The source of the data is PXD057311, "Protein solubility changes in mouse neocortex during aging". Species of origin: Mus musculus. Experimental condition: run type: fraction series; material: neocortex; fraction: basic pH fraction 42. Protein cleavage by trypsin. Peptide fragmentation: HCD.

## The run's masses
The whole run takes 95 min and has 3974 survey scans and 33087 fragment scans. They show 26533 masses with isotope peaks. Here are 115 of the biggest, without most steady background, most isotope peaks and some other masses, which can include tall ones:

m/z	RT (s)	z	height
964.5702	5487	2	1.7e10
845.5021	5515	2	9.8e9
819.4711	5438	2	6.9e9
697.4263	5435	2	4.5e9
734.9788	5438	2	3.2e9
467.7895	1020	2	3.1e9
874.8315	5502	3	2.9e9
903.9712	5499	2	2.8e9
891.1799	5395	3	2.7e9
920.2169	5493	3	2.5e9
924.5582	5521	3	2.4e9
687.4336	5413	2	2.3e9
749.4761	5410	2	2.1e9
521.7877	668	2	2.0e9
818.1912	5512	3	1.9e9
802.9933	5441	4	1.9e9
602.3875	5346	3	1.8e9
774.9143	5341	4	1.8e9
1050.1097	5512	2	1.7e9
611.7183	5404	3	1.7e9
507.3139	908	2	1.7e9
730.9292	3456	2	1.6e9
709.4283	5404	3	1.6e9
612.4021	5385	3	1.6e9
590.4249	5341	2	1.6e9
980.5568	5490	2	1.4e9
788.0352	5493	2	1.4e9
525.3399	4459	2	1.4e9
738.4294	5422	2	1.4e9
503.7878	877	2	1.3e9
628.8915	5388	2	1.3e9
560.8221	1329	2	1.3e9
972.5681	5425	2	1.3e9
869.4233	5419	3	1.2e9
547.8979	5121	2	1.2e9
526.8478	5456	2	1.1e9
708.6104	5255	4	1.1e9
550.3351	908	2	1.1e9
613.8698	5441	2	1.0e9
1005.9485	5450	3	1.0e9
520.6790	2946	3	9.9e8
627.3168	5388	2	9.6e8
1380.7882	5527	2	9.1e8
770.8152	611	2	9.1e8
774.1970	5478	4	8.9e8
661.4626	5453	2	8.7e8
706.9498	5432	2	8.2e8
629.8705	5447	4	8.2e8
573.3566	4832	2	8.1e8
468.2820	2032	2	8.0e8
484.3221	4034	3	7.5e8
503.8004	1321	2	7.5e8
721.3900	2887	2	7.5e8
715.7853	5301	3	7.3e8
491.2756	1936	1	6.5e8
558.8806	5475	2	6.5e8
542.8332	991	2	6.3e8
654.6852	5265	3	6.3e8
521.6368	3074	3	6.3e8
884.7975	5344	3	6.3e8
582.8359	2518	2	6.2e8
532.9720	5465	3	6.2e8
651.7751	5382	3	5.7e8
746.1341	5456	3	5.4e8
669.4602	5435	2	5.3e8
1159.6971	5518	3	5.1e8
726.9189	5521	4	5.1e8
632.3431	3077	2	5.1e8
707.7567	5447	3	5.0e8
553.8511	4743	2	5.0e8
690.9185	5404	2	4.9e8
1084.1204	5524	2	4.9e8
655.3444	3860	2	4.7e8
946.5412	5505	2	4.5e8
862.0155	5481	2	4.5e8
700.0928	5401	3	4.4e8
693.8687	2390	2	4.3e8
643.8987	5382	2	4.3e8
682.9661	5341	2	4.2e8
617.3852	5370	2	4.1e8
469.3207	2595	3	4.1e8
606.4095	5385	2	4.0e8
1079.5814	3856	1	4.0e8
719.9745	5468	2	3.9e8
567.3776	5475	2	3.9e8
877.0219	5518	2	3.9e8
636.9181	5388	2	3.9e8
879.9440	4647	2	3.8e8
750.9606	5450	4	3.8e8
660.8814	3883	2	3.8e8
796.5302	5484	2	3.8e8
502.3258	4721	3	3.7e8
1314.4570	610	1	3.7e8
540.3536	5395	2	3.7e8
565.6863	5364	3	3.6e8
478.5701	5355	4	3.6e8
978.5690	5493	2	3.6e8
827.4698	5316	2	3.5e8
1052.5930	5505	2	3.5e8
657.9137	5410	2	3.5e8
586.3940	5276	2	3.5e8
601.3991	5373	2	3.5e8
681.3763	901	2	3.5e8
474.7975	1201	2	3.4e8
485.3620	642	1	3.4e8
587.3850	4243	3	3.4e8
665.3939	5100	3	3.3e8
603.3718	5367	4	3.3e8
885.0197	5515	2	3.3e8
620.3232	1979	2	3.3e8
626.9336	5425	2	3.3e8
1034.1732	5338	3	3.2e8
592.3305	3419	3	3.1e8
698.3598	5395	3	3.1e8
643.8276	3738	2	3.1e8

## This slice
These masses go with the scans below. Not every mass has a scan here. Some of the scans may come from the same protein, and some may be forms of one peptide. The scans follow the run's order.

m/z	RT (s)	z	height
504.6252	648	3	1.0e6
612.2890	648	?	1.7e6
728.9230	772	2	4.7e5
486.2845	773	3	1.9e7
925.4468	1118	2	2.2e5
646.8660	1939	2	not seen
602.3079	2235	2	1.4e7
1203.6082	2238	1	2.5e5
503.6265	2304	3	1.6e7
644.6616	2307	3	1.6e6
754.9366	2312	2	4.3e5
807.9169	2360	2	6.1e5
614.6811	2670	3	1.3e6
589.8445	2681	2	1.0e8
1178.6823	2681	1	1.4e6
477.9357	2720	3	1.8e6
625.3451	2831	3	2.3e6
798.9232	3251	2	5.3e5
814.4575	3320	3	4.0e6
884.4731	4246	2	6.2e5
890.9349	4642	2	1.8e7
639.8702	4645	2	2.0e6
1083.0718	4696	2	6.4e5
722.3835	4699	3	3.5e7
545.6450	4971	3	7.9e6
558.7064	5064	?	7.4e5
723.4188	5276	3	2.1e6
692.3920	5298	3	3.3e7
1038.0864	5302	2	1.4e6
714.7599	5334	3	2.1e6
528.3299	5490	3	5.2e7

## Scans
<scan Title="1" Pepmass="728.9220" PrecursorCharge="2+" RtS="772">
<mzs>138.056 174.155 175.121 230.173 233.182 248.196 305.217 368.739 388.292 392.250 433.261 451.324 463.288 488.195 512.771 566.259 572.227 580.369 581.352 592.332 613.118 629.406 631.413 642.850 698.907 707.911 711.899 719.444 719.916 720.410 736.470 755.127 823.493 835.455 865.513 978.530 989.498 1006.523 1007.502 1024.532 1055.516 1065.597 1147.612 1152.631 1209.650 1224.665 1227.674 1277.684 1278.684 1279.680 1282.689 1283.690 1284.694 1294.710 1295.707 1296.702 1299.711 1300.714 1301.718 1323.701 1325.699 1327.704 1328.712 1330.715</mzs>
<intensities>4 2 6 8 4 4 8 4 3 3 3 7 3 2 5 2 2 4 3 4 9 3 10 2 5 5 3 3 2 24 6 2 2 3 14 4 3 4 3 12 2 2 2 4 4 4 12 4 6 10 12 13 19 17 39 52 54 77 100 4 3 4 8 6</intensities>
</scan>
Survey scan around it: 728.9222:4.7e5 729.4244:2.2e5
Match: (tmtpro)-SAEEREK(tmtpro)
Estimated confidence: highly likely
Also possible: none
Source protein: T-complex protein 1 subunit zeta (Cct6a, P80317)
Peaks accounted for:
305.217 intact tag
392.250 b1+
433.261 y4++
451.324 y1+
463.288 b2+
580.369 y2+
592.332 b3+
719.444 y3-NH3+
719.916 prec-H2O++
720.410 prec-NH3++
736.470 y3+
865.513 y4+
978.530 a6+
989.498 b6-NH3+
1006.523 b6+
1065.597 y6+

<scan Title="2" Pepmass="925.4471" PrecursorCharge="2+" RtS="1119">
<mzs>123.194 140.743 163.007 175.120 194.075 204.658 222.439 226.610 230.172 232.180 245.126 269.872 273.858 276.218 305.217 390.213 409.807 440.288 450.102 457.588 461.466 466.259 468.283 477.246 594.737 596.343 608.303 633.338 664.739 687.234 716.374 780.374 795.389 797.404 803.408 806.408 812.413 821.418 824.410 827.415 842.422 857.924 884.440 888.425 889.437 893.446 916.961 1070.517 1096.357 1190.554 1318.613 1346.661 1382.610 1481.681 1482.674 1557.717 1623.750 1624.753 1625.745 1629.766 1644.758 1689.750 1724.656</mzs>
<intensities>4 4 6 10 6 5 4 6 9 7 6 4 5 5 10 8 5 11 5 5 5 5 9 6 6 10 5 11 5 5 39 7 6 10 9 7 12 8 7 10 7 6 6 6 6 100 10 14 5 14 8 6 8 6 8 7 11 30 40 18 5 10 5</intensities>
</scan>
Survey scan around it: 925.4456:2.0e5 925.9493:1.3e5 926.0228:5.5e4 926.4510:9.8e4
Match: (tmtpro)-YQSSQGDM(ox)GVSQSR
Estimated confidence: almost certain
Also possible: none
Source protein: Protein TANC2 (Tanc2, A2A690)
Peaks accounted for:
175.120 y1+
245.126 y2-NH3+
305.217 intact tag
390.213 y3+
440.288 a1+
468.283 b1+
477.246 y4+
596.343 b2+
633.338 y6+
716.374 y7-CH4SO+
780.374 y7+
888.425 y9-CH4SO+
893.446 prec-CH4SO++
1070.517 b7+
1190.554 y12-CH4SO+
1318.613 y13-CH4SO+
1382.610 y13+

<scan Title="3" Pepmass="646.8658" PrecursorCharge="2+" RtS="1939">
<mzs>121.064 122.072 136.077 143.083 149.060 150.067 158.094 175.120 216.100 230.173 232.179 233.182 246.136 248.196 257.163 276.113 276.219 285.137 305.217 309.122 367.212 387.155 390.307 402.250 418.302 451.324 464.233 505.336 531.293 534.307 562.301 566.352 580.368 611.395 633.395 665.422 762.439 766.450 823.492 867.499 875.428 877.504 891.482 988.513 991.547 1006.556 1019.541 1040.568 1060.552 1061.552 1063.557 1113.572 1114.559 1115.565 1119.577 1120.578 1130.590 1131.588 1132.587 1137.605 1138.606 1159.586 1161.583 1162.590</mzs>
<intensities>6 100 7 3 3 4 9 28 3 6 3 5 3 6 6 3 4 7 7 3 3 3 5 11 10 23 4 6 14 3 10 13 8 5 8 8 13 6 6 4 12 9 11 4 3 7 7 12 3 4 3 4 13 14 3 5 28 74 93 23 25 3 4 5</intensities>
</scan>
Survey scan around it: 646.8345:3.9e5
Match: (tmtpro)-LSQEEQVR
Estimated confidence: almost certain
Also possible: none
Source protein: PH and SEC7 domain-containing protein 1 (Psd, Q5DTT2)
Peaks accounted for:
158.094 y1-NH3+
175.120 y1+
257.163 y2-NH3+
305.217 intact tag
390.307 a1+
402.250 y3+
418.302 b1+
505.336 b2+
531.293 y4+
633.395 b3+
762.439 b4+
875.428 y7+
891.482 b5+
991.547 a6+
1019.541 b6+

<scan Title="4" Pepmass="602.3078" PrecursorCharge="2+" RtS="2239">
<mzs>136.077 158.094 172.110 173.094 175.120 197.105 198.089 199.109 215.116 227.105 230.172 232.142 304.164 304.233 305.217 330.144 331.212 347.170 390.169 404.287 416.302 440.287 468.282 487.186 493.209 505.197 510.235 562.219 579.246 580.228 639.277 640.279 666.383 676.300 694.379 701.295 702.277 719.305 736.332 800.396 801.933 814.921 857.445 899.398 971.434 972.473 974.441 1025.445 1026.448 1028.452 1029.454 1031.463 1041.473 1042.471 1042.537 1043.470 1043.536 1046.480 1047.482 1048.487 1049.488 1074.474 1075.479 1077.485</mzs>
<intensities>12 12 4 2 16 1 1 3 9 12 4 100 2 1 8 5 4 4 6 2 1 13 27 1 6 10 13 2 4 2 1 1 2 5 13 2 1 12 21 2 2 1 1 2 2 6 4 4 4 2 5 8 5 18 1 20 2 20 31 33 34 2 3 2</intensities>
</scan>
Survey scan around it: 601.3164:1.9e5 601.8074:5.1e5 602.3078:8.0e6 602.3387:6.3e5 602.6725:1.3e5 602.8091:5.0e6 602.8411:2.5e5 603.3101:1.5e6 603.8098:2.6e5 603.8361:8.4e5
Match: (tmtpro)-YPEYDGR
Estimated confidence: almost certain
Also possible: none
Source protein: Tripeptidyl-peptidase 2 (Tpp2, Q64514)
Peaks accounted for:
136.077 immonium Y
158.094 y1-NH3+
175.120 y1+
199.109 PE-CO internal
215.116 y2-NH3+
227.105 PE internal
232.142 y2+
305.217 intact tag
330.144 y3-NH3+
347.170 y3+
390.169 PEY internal
440.287 a1+
468.282 b1+
493.209 y4-NH3+
505.197 PEYD internal
510.235 y4+
562.219 PEYDG internal
639.277 y5+
666.383 a3+
694.379 b3+
719.305 y6-NH3+
736.332 y6+
857.445 b4+
972.473 b5+

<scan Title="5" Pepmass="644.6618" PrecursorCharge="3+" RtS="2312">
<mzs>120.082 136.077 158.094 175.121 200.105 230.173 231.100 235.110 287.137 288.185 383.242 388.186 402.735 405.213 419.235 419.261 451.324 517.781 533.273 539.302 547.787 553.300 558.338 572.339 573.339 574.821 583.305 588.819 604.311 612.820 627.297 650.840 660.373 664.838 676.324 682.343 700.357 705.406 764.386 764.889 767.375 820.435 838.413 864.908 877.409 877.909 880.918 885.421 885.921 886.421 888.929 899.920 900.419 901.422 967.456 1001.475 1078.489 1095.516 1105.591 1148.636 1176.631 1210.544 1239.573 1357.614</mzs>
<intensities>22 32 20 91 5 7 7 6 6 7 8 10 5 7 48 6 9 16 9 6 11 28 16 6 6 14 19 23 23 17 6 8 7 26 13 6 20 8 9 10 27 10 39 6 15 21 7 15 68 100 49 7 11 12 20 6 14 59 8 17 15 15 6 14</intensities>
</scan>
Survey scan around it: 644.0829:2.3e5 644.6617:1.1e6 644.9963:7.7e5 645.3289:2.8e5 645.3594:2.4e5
Match: (tmtpro)-GGRFDQEAYAQTER
Estimated confidence: almost certain
Also possible: none
Source protein: RIKEN cDNA 2900026A02 gene (2900026A02Rik, A0A1B0GR85)
Peaks accounted for:
120.082 immonium F
136.077 immonium Y
158.094 y1-NH3+
175.121 y1+
200.105 AQ internal
231.100 TE internal
235.110 AY internal
287.137 y2-NH3+
288.185 b3++
388.186 y3-NH3+
405.213 y3+
419.235 b5++
419.261 b2+
533.273 y4+
547.787 b7++
558.338 b3-NH3+
583.305 b8++
604.311 y5+
664.838 b9++
700.357 b10++
705.406 b4-NH3+
764.386 b11++
764.889 b11++ isotope
767.375 y6+
820.435 b5-NH3+
838.413 y7+
967.456 y8+
1078.489 y9-NH3+
1095.516 y9+
1210.544 y10+
1357.614 y11+

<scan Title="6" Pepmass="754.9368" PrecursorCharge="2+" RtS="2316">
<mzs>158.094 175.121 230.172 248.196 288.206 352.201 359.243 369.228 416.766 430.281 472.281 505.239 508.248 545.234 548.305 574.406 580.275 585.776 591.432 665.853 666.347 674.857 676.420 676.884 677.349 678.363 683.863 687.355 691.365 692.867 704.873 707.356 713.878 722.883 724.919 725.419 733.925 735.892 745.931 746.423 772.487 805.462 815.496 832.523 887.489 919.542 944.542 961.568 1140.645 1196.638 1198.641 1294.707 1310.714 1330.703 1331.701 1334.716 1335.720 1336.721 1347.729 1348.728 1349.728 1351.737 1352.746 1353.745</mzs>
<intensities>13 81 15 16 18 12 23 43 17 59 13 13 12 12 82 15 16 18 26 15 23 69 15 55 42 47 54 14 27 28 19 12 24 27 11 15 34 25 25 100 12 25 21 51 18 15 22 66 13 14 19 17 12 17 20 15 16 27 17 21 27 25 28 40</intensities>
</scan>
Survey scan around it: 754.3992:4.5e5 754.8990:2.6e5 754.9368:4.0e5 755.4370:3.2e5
Match: (tmtpro)-AGDEPLPRPPR
Estimated confidence: almost certain
Also possible: none
Source protein: SHC-transforming protein 3 (Shc3, Q61120)
Peaks accounted for:
158.094 y1-NH3+
175.121 y1+
352.201 y3-NH3+
369.228 y3+
416.766 y7++
472.281 y8-H2O++
548.305 b3+
677.349 b4+
745.931 prec-H2O++
746.423 prec-NH3++
815.496 y7-NH3+
832.523 y7+
887.489 b6+
944.542 y8-NH3+
961.568 y8+
1140.645 b8+

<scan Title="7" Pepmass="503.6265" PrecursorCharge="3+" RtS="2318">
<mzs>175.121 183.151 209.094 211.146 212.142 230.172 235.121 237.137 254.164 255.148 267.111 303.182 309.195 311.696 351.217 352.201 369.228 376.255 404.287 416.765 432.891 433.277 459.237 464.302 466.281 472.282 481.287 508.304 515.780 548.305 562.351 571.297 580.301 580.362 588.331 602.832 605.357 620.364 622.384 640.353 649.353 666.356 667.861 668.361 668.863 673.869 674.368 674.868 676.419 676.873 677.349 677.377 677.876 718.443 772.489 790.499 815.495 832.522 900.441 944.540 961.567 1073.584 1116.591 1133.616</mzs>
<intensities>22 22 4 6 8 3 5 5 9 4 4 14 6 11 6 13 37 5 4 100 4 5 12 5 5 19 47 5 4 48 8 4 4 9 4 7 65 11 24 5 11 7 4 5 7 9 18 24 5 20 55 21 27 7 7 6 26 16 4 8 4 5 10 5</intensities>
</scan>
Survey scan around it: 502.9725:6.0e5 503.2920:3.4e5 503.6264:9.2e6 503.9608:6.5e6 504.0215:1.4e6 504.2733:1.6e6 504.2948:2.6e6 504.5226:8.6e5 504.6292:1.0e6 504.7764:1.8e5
Same neutral mass as scan 6, at another charge and at about the same time. Recurring here: that scan's b3+, b4+, y1+, y3+, y7+, y7++ and y8+.
Match: (tmtpro)-AGDEPLPRPPR
Estimated confidence: almost certain
Also possible: none
Source protein: SHC-transforming protein 3 (Shc3, Q61120)
Peaks accounted for:
175.121 y1+
183.151 PL-CO internal
211.146 PL internal
254.164 y2-H2O+
255.148 y2-NH3+
303.182 y5-NH3++
311.696 y5++
351.217 y3-H2O+
352.201 y3-NH3+
369.228 y3+
376.255 b1+
416.765 y7++
433.277 b2+
464.302 PLPR internal
472.282 y8-H2O++
481.287 y8++
508.304 y4-NH3+
548.305 b3+
605.357 y5-NH3+
622.384 y5+
649.353 a4+
677.349 b4+
718.443 y6-NH3+
815.495 y7-NH3+
832.522 y7+
944.540 y8-NH3+
961.567 y8+
1116.591 y10-NH3+
1133.616 y10+

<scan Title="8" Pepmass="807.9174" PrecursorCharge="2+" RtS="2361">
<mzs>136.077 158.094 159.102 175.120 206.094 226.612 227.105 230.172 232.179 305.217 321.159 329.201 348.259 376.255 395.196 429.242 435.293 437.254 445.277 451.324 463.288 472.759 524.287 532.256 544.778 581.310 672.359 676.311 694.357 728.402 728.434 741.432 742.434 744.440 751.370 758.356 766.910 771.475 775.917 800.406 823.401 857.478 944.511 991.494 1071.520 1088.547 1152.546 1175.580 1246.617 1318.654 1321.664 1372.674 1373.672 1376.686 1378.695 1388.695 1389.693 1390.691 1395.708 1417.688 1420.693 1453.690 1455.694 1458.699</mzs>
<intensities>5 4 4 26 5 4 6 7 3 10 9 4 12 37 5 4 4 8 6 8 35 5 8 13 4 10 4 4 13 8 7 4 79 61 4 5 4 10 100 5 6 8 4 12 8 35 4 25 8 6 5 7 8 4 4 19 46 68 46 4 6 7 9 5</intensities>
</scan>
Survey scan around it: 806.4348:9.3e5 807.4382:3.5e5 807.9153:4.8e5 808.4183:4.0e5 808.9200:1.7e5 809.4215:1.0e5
Match: (tmtpro)-ASPPAESM(ox)SVYR
Estimated confidence: almost certain
Also possible: none
Source protein: Protein TANC2 (Tanc2, A2A690)
Peaks accounted for:
136.077 immonium Y
158.094 y1-NH3+
175.120 y1+
305.217 intact tag
321.159 y2-NH3+
348.259 a1+
376.255 b1+
395.196 PPAE internal
435.293 a2+
437.254 y3+
445.277 b2-H2O+
463.288 b2+
524.287 y4+
694.357 y6-CH4SO+
728.434 b5+
758.356 y6+
775.917 prec-CH4SO++
823.401 y7-CH4SO+
857.478 b6+
944.511 b7+
991.494 y9-CH4SO+
1088.547 y10-CH4SO+
1152.546 y10+
1175.580 y11-CH4SO+

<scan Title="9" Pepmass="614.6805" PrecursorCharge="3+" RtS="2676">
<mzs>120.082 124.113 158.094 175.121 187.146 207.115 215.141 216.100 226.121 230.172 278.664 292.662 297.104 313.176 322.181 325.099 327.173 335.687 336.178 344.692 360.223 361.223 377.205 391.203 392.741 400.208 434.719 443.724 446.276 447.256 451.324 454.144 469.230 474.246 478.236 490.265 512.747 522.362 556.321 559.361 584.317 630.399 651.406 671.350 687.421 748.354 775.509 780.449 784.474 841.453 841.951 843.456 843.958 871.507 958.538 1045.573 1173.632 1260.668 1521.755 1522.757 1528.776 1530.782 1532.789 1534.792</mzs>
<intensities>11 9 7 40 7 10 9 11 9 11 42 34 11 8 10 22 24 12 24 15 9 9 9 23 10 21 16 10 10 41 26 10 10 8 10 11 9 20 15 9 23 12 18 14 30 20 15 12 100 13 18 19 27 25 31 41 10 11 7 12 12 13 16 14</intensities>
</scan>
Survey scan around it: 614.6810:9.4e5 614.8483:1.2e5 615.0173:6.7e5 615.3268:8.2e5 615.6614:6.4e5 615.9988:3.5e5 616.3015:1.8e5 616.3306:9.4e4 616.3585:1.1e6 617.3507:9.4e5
Match: (tmtpro)-K(tmtpro)ELDEEESVR
Estimated confidence: highly likely
Also possible: none
Source protein: KIF-binding protein (Kifbp, Q6ZPU9)
Peaks accounted for:
158.094 y1-NH3+
175.121 y1+
361.223 y3+
490.265 y4+
748.354 y6+

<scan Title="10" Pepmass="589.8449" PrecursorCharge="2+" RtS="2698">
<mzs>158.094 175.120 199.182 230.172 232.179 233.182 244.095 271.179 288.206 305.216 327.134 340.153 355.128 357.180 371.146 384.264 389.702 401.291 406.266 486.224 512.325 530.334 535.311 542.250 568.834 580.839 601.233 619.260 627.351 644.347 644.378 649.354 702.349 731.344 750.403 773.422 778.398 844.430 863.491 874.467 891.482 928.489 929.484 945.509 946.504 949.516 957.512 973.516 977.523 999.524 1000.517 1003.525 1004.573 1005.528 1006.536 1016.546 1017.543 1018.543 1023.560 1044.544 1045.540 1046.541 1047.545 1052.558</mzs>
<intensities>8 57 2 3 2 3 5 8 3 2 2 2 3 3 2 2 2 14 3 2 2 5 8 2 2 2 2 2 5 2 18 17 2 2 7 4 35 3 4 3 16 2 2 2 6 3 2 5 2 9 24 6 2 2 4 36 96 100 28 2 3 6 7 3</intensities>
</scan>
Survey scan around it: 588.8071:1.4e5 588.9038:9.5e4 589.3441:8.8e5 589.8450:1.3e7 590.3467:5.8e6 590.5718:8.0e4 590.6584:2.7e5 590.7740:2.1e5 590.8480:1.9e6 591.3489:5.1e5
Match: (tmtpro)-TENELLR
Estimated confidence: almost certain
Also possible: none
Source protein: Coronin-2B (Coro2b, Q8BH44)
Peaks accounted for:
158.094 y1-NH3+
175.120 y1+
271.179 y2-NH3+
288.206 y2+
305.216 intact tag
357.180 NEL internal
384.264 y3-NH3+
401.291 y3+
406.266 b1+
486.224 ENEL internal
512.325 y4-H2O+
530.334 y4+
535.311 b2+
580.839 prec-H2O++
627.351 y5-NH3+
644.378 y5+
649.354 b3+
750.403 a4+
773.422 y6+
778.398 b4+
863.491 a5+
891.482 b5+
1004.573 b6+

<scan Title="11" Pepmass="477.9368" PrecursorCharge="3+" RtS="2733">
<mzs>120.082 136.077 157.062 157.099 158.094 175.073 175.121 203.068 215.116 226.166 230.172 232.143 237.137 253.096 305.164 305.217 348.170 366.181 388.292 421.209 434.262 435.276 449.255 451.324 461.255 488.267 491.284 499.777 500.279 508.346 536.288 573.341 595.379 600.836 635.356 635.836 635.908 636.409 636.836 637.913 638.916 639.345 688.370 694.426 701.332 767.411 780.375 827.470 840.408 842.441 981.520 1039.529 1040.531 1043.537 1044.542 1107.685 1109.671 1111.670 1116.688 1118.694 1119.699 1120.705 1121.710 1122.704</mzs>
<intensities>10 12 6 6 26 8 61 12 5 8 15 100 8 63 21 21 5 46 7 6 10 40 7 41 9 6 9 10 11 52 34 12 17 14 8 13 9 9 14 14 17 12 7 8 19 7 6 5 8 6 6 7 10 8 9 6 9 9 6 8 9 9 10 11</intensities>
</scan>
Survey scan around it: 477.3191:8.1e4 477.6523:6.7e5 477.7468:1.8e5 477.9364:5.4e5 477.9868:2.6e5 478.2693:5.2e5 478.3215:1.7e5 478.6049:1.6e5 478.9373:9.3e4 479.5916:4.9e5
Match: (tmtpro)-EGPRDILDGR
Estimated confidence: almost certain
Also possible: none
Source protein: Protein Wiz (Wiz, O88286)
Peaks accounted for:
158.094 y1-NH3+
175.121 y1+
215.116 y2-NH3+
232.143 y2+
305.217 intact tag
434.262 b1+
491.284 b2+
499.777 y9++
500.279 y9++ isotope
573.341 y5+
600.836 b8++
688.370 y6+
842.441 b5-NH3+
981.520 y9-NH3+

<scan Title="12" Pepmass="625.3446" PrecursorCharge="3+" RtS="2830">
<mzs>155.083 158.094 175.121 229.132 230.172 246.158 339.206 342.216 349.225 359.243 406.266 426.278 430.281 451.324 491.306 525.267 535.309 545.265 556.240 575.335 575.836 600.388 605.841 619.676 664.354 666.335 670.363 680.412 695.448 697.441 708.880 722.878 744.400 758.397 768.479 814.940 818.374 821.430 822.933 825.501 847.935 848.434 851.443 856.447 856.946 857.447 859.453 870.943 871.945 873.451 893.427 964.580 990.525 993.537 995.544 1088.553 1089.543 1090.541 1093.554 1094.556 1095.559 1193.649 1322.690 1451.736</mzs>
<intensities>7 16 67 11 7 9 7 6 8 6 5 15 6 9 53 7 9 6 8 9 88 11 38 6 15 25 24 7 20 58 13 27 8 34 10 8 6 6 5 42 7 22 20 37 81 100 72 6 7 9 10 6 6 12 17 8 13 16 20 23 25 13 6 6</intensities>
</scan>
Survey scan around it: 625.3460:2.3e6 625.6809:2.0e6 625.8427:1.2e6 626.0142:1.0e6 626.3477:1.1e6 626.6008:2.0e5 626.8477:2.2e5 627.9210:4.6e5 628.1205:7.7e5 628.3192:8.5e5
Match: (tmtpro)-TEEGGDRGAPGLALAR
Estimated confidence: almost certain
Also possible: none
Source protein: MAP/microtubule affinity-regulating kinase 4 (Mark4, Q8CIP4)
Peaks accounted for:
155.083 PG internal
158.094 y1-NH3+
175.121 y1+
229.132 y2-NH3+
246.158 y2+
339.206 APGL internal
342.216 y3-NH3+
349.225 y7++
359.243 y3+
406.266 b1+
430.281 y4+
491.306 y10++
525.267 b7++
535.309 b2+
545.265 b8-NH3++
600.388 y6+
605.841 y13++
619.676 prec-NH3+++
664.354 b3+
666.335 b11++
670.363 y14++
680.412 y7-NH3+
697.441 y7+
722.878 b12++
758.397 b13++
768.479 y8+
814.940 b14++
825.501 y9+
893.427 b6+
964.580 y10-NH3+
1193.649 y13-NH3+
1322.690 y14-NH3+
1451.736 y15-NH3+

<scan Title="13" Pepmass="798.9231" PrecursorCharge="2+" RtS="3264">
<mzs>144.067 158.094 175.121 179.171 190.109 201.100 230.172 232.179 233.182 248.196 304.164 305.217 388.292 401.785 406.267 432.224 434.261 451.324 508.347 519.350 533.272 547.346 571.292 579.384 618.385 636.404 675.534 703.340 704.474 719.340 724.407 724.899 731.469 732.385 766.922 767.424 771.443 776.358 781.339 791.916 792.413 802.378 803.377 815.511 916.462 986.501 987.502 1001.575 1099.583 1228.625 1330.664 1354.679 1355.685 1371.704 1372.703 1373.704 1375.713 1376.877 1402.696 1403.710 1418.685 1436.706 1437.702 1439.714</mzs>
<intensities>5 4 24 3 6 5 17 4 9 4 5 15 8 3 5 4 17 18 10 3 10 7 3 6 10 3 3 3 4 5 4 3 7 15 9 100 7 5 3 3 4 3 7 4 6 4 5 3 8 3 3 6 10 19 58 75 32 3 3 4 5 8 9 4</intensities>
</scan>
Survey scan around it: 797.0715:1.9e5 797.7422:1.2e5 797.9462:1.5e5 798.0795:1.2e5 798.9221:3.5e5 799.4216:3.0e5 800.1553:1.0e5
Match: (tmtpro)-ELALM(ox)GETQER
Estimated confidence: almost certain
Also possible: none
Source protein: PH and SEC7 domain-containing protein 1 (Psd, Q5DTT2)
Peaks accounted for:
158.094 y1-NH3+
175.121 y1+
304.164 y2+
305.217 intact tag
406.267 a1+
432.224 y3+
434.261 b1+
519.350 a2+
533.272 y4+
547.346 b2+
618.385 b3+
719.340 y6+
731.469 b4+
766.922 prec-CH4SO++
802.378 y7-CH4SO+
986.501 y9-CH4SO+
1099.583 y10-CH4SO+

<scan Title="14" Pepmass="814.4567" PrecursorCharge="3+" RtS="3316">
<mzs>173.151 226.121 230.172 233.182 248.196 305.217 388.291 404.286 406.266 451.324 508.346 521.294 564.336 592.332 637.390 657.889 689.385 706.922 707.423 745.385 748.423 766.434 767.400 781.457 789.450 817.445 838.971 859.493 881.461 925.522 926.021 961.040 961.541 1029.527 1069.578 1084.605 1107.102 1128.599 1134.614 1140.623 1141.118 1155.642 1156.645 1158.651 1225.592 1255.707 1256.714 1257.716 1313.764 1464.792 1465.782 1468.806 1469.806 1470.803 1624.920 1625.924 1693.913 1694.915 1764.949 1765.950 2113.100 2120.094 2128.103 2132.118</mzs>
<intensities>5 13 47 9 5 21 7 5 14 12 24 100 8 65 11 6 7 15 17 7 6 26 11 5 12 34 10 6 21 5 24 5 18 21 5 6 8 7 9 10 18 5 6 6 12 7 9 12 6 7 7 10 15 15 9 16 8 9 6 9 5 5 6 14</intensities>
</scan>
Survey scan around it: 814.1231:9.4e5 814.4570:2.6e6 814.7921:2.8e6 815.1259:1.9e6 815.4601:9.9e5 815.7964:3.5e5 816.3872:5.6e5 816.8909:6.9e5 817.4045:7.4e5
Match: (tmtpro)-TDAPQPDVK(tmtpro)DEEGK(tmtpro)
Estimated confidence: almost certain
Also possible: none
Source protein: Calnexin (Canx, P35564)
Peaks accounted for:
226.121 PQ internal
305.217 intact tag
406.266 b1+
451.324 y1+
508.346 y2+
521.294 b2+
564.336 a3+
592.332 b3+
637.390 y3+
689.385 b4+
706.922 y7++
707.423 y7++ isotope
748.423 y4-H2O+
766.434 y4+
789.450 a5+
817.445 b5+
859.493 PDVK(tmtpro)D internal
881.461 y5+
925.522 y11++
961.040 y12++
1029.527 b7+
1128.599 b8+
1313.764 y6+
1624.920 y9+
1625.924 y9+ isotope

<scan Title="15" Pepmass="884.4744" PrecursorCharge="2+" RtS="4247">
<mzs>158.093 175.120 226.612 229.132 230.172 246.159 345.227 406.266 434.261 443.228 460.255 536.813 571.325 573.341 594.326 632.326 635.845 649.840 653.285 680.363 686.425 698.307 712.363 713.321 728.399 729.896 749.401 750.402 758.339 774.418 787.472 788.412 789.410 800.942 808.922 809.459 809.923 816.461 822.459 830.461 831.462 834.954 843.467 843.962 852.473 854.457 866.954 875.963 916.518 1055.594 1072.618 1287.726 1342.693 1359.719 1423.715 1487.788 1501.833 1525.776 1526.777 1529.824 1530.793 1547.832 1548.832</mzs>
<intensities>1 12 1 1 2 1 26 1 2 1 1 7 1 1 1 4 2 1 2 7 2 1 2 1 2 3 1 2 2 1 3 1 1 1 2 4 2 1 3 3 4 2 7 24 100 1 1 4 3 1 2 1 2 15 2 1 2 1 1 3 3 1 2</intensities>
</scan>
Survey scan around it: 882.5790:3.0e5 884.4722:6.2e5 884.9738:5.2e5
Match: (tmtpro)-EM(ox)DRETLIDVAR
Estimated confidence: almost certain
Also possible: none
Source protein: T-complex protein 1 subunit zeta (Cct6a, P80317)
Peaks accounted for:
158.093 y1-NH3+
175.120 y1+
229.132 y2-NH3+
246.159 y2+
345.227 y3+
406.266 a1+
434.261 b1+
443.228 y4-NH3+
460.255 y4+
536.813 y9++
573.341 y5+
594.326 y10++
632.326 b3-CH4SO+
686.425 y6+
712.363 b9++
787.472 y7+
788.412 b11-H2O++
852.473 prec-CH4SO++
875.963 prec-NH3++
916.518 y8+
1055.594 y9-NH3+
1072.618 y9+
1359.719 b9-CH4SO+
1423.715 b9+
1529.824 b11-CH4SO+

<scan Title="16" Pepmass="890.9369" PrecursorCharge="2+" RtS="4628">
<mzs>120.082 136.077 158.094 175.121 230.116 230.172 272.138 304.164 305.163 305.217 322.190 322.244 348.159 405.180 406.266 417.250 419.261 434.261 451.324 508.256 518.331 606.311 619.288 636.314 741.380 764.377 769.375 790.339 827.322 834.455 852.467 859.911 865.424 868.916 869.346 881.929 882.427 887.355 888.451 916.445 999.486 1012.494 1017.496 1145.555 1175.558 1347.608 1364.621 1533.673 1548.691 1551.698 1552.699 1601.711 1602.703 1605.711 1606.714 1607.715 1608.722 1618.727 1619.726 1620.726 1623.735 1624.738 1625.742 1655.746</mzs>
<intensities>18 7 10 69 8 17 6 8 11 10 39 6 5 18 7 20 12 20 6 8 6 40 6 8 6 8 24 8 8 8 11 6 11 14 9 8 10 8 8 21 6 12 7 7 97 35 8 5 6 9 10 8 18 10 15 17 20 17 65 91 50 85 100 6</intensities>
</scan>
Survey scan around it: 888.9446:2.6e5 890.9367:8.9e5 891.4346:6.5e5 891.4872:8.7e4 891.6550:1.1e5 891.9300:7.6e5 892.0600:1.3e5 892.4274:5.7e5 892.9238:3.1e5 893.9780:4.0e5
Match: (tmtpro)-EGDYFTQQGEFR
Estimated confidence: almost certain
Also possible: none
Source protein: Dolichyl-diphosphooligosaccharide--protein glycosyltransferase subunit STT3B (Stt3b, Q3TDQ1)
Peaks accounted for:
120.082 immonium F
136.077 immonium Y
158.094 y1-NH3+
175.121 y1+
230.116 TQ internal
305.163 y2-NH3+
305.217 intact tag
322.190 y2+
406.266 a1+
434.261 b1+
508.256 y4+
606.311 b3+
619.288 y5-NH3+
636.314 y5+
741.380 a4+
764.377 y6+
769.375 b4+
865.424 y7+
881.929 prec-H2O++
882.427 prec-NH3++
888.451 a5+
916.445 b5+
999.486 b6-H2O+
1012.494 y8+
1017.496 b6+
1145.555 b7+
1175.558 y9+
1347.608 y11+

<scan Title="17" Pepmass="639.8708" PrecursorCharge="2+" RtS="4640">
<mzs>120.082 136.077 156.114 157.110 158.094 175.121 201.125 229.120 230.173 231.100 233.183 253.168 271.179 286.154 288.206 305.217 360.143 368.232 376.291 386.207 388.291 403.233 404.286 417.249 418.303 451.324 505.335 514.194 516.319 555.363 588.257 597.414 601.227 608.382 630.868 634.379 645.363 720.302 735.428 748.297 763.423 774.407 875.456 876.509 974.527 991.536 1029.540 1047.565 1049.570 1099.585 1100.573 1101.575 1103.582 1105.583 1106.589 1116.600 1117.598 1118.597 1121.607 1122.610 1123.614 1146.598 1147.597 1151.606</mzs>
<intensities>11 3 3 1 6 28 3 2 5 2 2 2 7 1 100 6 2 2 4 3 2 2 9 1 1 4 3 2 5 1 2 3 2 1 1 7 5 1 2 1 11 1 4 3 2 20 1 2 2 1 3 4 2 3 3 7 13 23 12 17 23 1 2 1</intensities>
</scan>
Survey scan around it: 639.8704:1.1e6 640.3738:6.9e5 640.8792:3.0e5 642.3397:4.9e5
Match: (tmtpro)-VTEELDLR
Estimated confidence: almost certain
Also possible: none
Source protein: Family with sequence similarity 184, member A (Fam184a, E9PW83)
Peaks accounted for:
157.110 y1-H2O+
158.094 y1-NH3+
175.121 y1+
201.125 LD-CO internal
229.120 LD internal
231.100 TE internal
271.179 y2-NH3+
288.206 y2+
305.217 intact tag
360.143 TEE internal
376.291 a1+
386.207 y3-NH3+
403.233 y3+
404.286 b1+
505.335 b2+
516.319 y4+
630.868 prec-H2O++
634.379 b3+
645.363 y5+
735.428 a4+
763.423 b4+
774.407 y6+
875.456 y7+
876.509 b5+
991.536 b6+

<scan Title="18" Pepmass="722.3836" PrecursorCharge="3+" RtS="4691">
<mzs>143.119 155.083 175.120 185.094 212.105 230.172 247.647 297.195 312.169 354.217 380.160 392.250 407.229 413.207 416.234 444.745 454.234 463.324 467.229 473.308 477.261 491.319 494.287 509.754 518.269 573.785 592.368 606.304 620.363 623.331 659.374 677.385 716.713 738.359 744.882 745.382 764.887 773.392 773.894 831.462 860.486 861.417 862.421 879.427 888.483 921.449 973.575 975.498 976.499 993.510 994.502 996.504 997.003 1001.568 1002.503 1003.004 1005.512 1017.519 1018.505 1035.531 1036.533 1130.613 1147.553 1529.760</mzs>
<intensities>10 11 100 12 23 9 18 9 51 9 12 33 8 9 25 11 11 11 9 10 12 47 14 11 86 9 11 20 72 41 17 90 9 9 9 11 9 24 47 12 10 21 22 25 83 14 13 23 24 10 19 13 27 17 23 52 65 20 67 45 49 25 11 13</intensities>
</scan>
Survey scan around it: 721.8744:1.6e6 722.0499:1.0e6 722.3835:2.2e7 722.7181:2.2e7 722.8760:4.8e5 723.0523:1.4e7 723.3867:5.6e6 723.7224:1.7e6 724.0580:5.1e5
Match: (tmtpro)-SVEGPGGLEPSLDEYRR
Estimated confidence: almost certain
Also possible: none
Source protein: Protein FAM171A2 (Fam171a2, A2A699)
Peaks accounted for:
155.083 GP internal
175.120 y1+
185.094 PS internal
212.105 GPG internal
247.647 y3++
312.169 y4++
392.250 b1+
413.207 PSLD internal
454.234 PGGLE internal
463.324 a2+
473.308 b2-H2O+
477.261 y3-NH3+
491.319 b2+
494.287 y3+
509.754 y8-NH3++
518.269 y8++
573.785 y9-H2O++
592.368 a3+
606.304 y4-NH3+
620.363 b3+
623.331 y4+
659.374 b4-H2O+
677.385 b4+
716.713 prec-NH3+++
738.359 y5+
744.882 y13++
745.382 y13++ isotope
764.887 y14-NH3++
773.392 y14++
831.462 b6+
860.486 a7+
888.483 b7+
921.449 y7-NH3+
973.575 a8+
1001.568 b8+
1017.519 y8-H2O+
1018.505 y8-NH3+
1035.531 y8+
1036.533 y8+ isotope
1130.613 b9+
1147.553 y9-NH3+

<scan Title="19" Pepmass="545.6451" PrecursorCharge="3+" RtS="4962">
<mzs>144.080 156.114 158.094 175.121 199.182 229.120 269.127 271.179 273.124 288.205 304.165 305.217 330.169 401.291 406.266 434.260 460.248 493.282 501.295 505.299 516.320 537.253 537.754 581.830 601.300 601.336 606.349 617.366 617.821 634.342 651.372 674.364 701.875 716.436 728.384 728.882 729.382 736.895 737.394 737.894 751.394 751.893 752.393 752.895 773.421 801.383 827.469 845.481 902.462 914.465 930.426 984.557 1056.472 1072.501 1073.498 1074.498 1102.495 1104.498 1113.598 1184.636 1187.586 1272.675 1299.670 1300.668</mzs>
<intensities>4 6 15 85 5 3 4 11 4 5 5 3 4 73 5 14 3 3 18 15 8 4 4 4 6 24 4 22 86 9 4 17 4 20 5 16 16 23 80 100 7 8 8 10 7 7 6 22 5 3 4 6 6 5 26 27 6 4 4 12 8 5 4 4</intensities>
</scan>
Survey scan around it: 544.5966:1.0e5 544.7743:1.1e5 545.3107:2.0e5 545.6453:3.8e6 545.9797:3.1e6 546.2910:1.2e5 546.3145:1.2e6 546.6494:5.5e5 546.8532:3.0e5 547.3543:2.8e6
Match: (tmtpro)-EAEREVTDLLR
Estimated confidence: almost certain
Also possible: none
Source protein: Laminin subunit gamma-1 (Lamc1, P02468)
Peaks accounted for:
158.094 y1-NH3+
175.121 y1+
229.120 EV internal
271.179 y2-NH3+
288.205 y2+
305.217 intact tag
330.169 EVT internal
401.291 y3+
406.266 a1+
434.260 b1+
460.248 b5++
501.295 y8++
505.299 b2+
516.320 y4+
601.336 y10++
606.349 a3+
617.366 y5+
617.821 b8++
634.342 b3+
674.364 b9++
716.436 y6+
773.421 b4-NH3+
827.469 y7-H2O+
845.481 y7+
902.462 b5-NH3+
984.557 y8-NH3+
1113.598 y9-NH3+
1184.636 y10-NH3+

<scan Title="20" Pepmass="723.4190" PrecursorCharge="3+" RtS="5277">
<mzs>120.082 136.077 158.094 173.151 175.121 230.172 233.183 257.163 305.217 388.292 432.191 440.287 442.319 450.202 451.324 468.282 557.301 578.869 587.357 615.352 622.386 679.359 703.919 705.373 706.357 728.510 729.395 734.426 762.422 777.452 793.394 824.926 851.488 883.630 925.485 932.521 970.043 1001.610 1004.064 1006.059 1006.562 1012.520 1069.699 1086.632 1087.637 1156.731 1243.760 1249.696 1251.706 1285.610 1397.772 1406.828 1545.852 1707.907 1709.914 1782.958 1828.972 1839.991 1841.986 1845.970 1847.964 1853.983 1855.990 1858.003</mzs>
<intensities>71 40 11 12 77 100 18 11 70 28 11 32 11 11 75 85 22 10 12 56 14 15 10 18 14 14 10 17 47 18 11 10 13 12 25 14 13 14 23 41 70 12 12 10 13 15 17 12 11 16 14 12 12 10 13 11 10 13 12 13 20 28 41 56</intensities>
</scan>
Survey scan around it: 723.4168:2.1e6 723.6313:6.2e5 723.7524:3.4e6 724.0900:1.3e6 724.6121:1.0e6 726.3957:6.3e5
Match: (tmtpro)-YFFYSSGEK(tmtpro)K(tmtpro)
Estimated confidence: almost certain
Also possible: none
Source protein: Glycogen synthase kinase-3 beta (Gsk3b, Q9WV60) (or a close relative)
Peaks accounted for:
120.082 immonium F
136.077 immonium Y
305.217 intact tag
440.287 a1+
442.319 y2++
451.324 y1+
468.282 b1+
578.869 y5++
587.357 a2+
615.352 b2+
622.386 y6++
703.919 y7++
734.426 a3+
762.422 b3+
777.452 y8++
883.630 y2+
925.485 b4+
1012.520 b5+
1069.699 y4+
1156.731 y5+
1243.760 y6+
1285.610 b8+
1406.828 y7+

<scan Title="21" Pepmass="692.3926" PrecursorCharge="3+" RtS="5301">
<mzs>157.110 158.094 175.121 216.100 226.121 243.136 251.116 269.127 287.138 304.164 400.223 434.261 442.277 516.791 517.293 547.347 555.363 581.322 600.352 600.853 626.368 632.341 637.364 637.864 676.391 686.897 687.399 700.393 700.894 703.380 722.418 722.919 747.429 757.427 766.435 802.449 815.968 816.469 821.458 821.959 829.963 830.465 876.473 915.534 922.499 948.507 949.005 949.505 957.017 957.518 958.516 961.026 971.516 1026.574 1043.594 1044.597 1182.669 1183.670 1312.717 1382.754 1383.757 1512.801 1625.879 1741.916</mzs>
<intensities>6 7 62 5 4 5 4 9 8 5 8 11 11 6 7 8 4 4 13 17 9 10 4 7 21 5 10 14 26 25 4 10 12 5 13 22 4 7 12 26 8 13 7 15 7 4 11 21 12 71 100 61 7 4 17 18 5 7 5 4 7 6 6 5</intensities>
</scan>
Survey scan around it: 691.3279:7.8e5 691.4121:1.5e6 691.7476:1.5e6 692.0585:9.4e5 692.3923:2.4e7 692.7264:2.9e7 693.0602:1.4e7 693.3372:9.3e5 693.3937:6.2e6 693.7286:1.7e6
Match: (tmtpro)-ELEAERQIVASQLER
Estimated confidence: almost certain
Also possible: none
Source protein: Catenin delta-2 (Ctnnd2, O35927)
Peaks accounted for:
157.110 y1-H2O+
158.094 y1-NH3+
175.121 y1+
287.138 y2-NH3+
304.164 y2+
400.223 y3-NH3+
434.261 b1+
516.791 b6++
517.293 b6++ isotope
547.347 b2+
600.352 y10++
600.853 y10++ isotope
632.341 y5+
637.364 b8++
676.391 b3+
686.897 b9++
700.393 y12++
703.380 y6+
722.418 b10++
747.429 b4+
757.427 b11-NH3++
802.449 y7+
821.458 y14++
829.963 b12++
830.465 b12++ isotope
876.473 b5+
915.534 y8+
1026.574 y9-NH3+
1043.594 y9+
1044.597 y9+ isotope
1182.669 y10-NH3+
1382.754 y12-NH3+

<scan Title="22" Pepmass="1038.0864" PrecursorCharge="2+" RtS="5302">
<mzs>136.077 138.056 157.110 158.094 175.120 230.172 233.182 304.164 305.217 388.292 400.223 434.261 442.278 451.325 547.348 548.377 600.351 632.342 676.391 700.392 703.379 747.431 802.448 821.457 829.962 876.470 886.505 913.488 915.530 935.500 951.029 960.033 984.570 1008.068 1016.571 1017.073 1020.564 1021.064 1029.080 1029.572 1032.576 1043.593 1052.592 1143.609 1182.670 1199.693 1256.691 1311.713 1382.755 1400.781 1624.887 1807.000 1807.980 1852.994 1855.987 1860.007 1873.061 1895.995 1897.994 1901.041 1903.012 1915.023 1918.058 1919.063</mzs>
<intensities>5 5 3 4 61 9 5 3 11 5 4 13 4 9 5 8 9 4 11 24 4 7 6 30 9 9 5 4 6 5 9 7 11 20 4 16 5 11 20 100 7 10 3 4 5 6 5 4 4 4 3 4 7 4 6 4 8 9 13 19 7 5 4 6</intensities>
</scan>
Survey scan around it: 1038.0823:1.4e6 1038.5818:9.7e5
The same neutral mass as scan 21, in a different charge state and at about the same time. The peaks in common include that scan's y5+, y6+, y7+, y8+, y9+, y10++, y12++ and y14++.
Match: (tmtpro)-ELEAERQIVASQLER
Estimated confidence: almost certain
Also possible: none
Source protein: Catenin delta-2 (Ctnnd2, O35927)
Peaks accounted for:
157.110 y1-H2O+
158.094 y1-NH3+
175.120 y1+
304.164 y2+
305.217 intact tag
400.223 y3-NH3+
434.261 b1+
547.348 b2+
600.351 y10++
632.342 y5+
676.391 b3+
700.392 y12++
703.379 y6+
747.431 b4+
802.448 y7+
821.457 y14++
829.962 b12++
876.470 b5+
886.505 b13++
915.530 y8+
951.029 b14++
1029.080 prec-H2O++
1029.572 prec-NH3++
1032.576 b6+
1043.593 y9+
1143.609 b7-NH3+
1182.670 y10-NH3+
1199.693 y10+
1256.691 b8-NH3+
1311.713 y11-NH3+
1382.755 y12-NH3+
1624.887 y14-NH3+
1873.061 a14+
1901.041 b14+

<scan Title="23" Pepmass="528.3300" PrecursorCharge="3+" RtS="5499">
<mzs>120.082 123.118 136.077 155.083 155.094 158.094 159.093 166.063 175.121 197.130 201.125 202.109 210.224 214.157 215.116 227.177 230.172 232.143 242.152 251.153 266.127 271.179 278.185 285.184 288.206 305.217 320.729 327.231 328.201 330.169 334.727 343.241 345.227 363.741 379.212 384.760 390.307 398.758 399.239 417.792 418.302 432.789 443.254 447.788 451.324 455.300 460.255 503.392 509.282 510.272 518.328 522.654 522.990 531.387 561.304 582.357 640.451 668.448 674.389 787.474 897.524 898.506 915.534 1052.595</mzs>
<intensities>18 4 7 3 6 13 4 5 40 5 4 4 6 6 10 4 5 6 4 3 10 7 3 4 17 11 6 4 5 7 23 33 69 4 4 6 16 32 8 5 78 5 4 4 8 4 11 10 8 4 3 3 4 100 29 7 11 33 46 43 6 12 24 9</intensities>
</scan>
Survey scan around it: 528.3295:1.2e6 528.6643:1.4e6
Match: (tmtpro)-LIHQLLTDIGR
Estimated confidence: almost certain
Also possible: none
Source protein: Serine/threonine-protein kinase mTOR (Mtor, Q9JLN9)
Peaks accounted for:
158.094 y1-NH3+
175.121 y1+
214.157 QL-CO internal
215.116 y2-NH3+
227.177 LL internal
232.143 y2+
242.152 QL internal
251.153 IH internal
266.127 HQ internal
305.217 intact tag
328.201 y3-NH3+
330.169 LTD internal
334.727 b3++
345.227 y3+
379.212 IHQ internal
390.307 a1+
398.758 b4++
418.302 b1+
443.254 LLTD internal
455.300 b5++
460.255 y4+
503.392 a2+
522.654 prec-NH3+++
522.990 prec-NH3+++ isotope
531.387 b2+
561.304 y5+
640.451 a3+
668.448 b3+
674.389 y6+
787.474 y7+
897.524 y8-H2O+
898.506 y8-NH3+
915.534 y8+
1052.595 y9+

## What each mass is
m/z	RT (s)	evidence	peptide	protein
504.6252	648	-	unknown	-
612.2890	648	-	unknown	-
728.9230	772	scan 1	(tmtpro)-SAEEREK(tmtpro)	Cct6a
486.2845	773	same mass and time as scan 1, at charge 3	(tmtpro)-SAEEREK(tmtpro)	Cct6a
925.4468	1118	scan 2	(tmtpro)-YQSSQGDM(ox)GVSQSR	Tanc2
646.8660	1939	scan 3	(tmtpro)-LSQEEQVR	Psd
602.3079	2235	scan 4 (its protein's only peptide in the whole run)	(tmtpro)-YPEYDGR	Tpp2 (rests on one peptide)
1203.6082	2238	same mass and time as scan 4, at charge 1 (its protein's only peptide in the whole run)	(tmtpro)-YPEYDGR	Tpp2 (rests on one peptide)
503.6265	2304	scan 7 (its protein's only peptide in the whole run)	(tmtpro)-AGDEPLPRPPR	Shc3 (rests on one peptide)
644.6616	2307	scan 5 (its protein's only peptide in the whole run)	(tmtpro)-GGRFDQEAYAQTER	RIKEN cDNA 2900026A02 gene (A0A1B0GR85) (rests on one peptide)
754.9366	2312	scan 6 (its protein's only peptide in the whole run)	(tmtpro)-AGDEPLPRPPR	Shc3 (rests on one peptide)
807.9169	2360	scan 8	(tmtpro)-ASPPAESM(ox)SVYR	Tanc2
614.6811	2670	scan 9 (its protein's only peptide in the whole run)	(tmtpro)-K(tmtpro)ELDEEESVR	Kifbp (rests on one peptide)
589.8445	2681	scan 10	(tmtpro)-TENELLR	Coro2b
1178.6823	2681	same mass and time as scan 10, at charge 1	(tmtpro)-TENELLR	Coro2b
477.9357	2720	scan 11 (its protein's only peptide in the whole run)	(tmtpro)-EGPRDILDGR	Wiz (rests on one peptide)
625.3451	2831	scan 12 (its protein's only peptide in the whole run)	(tmtpro)-TEEGGDRGAPGLALAR	Mark4 (rests on one peptide)
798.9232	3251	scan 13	(tmtpro)-ELALM(ox)GETQER	Psd
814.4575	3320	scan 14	(tmtpro)-TDAPQPDVK(tmtpro)DEEGK(tmtpro)	Canx
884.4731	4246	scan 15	(tmtpro)-EM(ox)DRETLIDVAR	Cct6a
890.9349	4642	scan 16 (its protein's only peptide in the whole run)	(tmtpro)-EGDYFTQQGEFR	Stt3b (rests on one peptide)
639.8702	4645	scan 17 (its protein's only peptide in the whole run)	(tmtpro)-VTEELDLR	Fam184a (rests on one peptide)
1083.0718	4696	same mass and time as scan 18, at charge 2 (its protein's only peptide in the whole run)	(tmtpro)-SVEGPGGLEPSLDEYRR	Fam171a2 (rests on one peptide)
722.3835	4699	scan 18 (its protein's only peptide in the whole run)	(tmtpro)-SVEGPGGLEPSLDEYRR	Fam171a2 (rests on one peptide)
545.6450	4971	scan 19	(tmtpro)-EAEREVTDLLR	Lamc1
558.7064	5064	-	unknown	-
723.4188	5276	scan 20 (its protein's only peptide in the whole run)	(tmtpro)-YFFYSSGEK(tmtpro)K(tmtpro)	Gsk3b (or a close relative) (rests on one peptide)
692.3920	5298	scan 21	(tmtpro)-ELEAERQIVASQLER	Ctnnd2
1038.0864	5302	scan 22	(tmtpro)-ELEAERQIVASQLER	Ctnnd2
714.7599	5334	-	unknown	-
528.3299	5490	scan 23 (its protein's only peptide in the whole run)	(tmtpro)-LIHQLLTDIGR	Mtor (rests on one peptide)

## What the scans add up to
- Scans 1 and 15: 2 peptides of T-complex protein 1 subunit zeta (Cct6a, P80317). These scans cover residues 142-153 and 252-258 of its 531 residues.
- Scans 2 and 8: 2 peptides of Protein TANC2 (Tanc2, A2A690). These scans cover residues 1548-1559 and 1648-1661 of its 1994 residues.
- Scans 3 and 13: 2 peptides of PH and SEC7 domain-containing protein 1 (Psd, Q5DTT2). These scans cover residues 615-625 and 898-905 of its 1024 residues.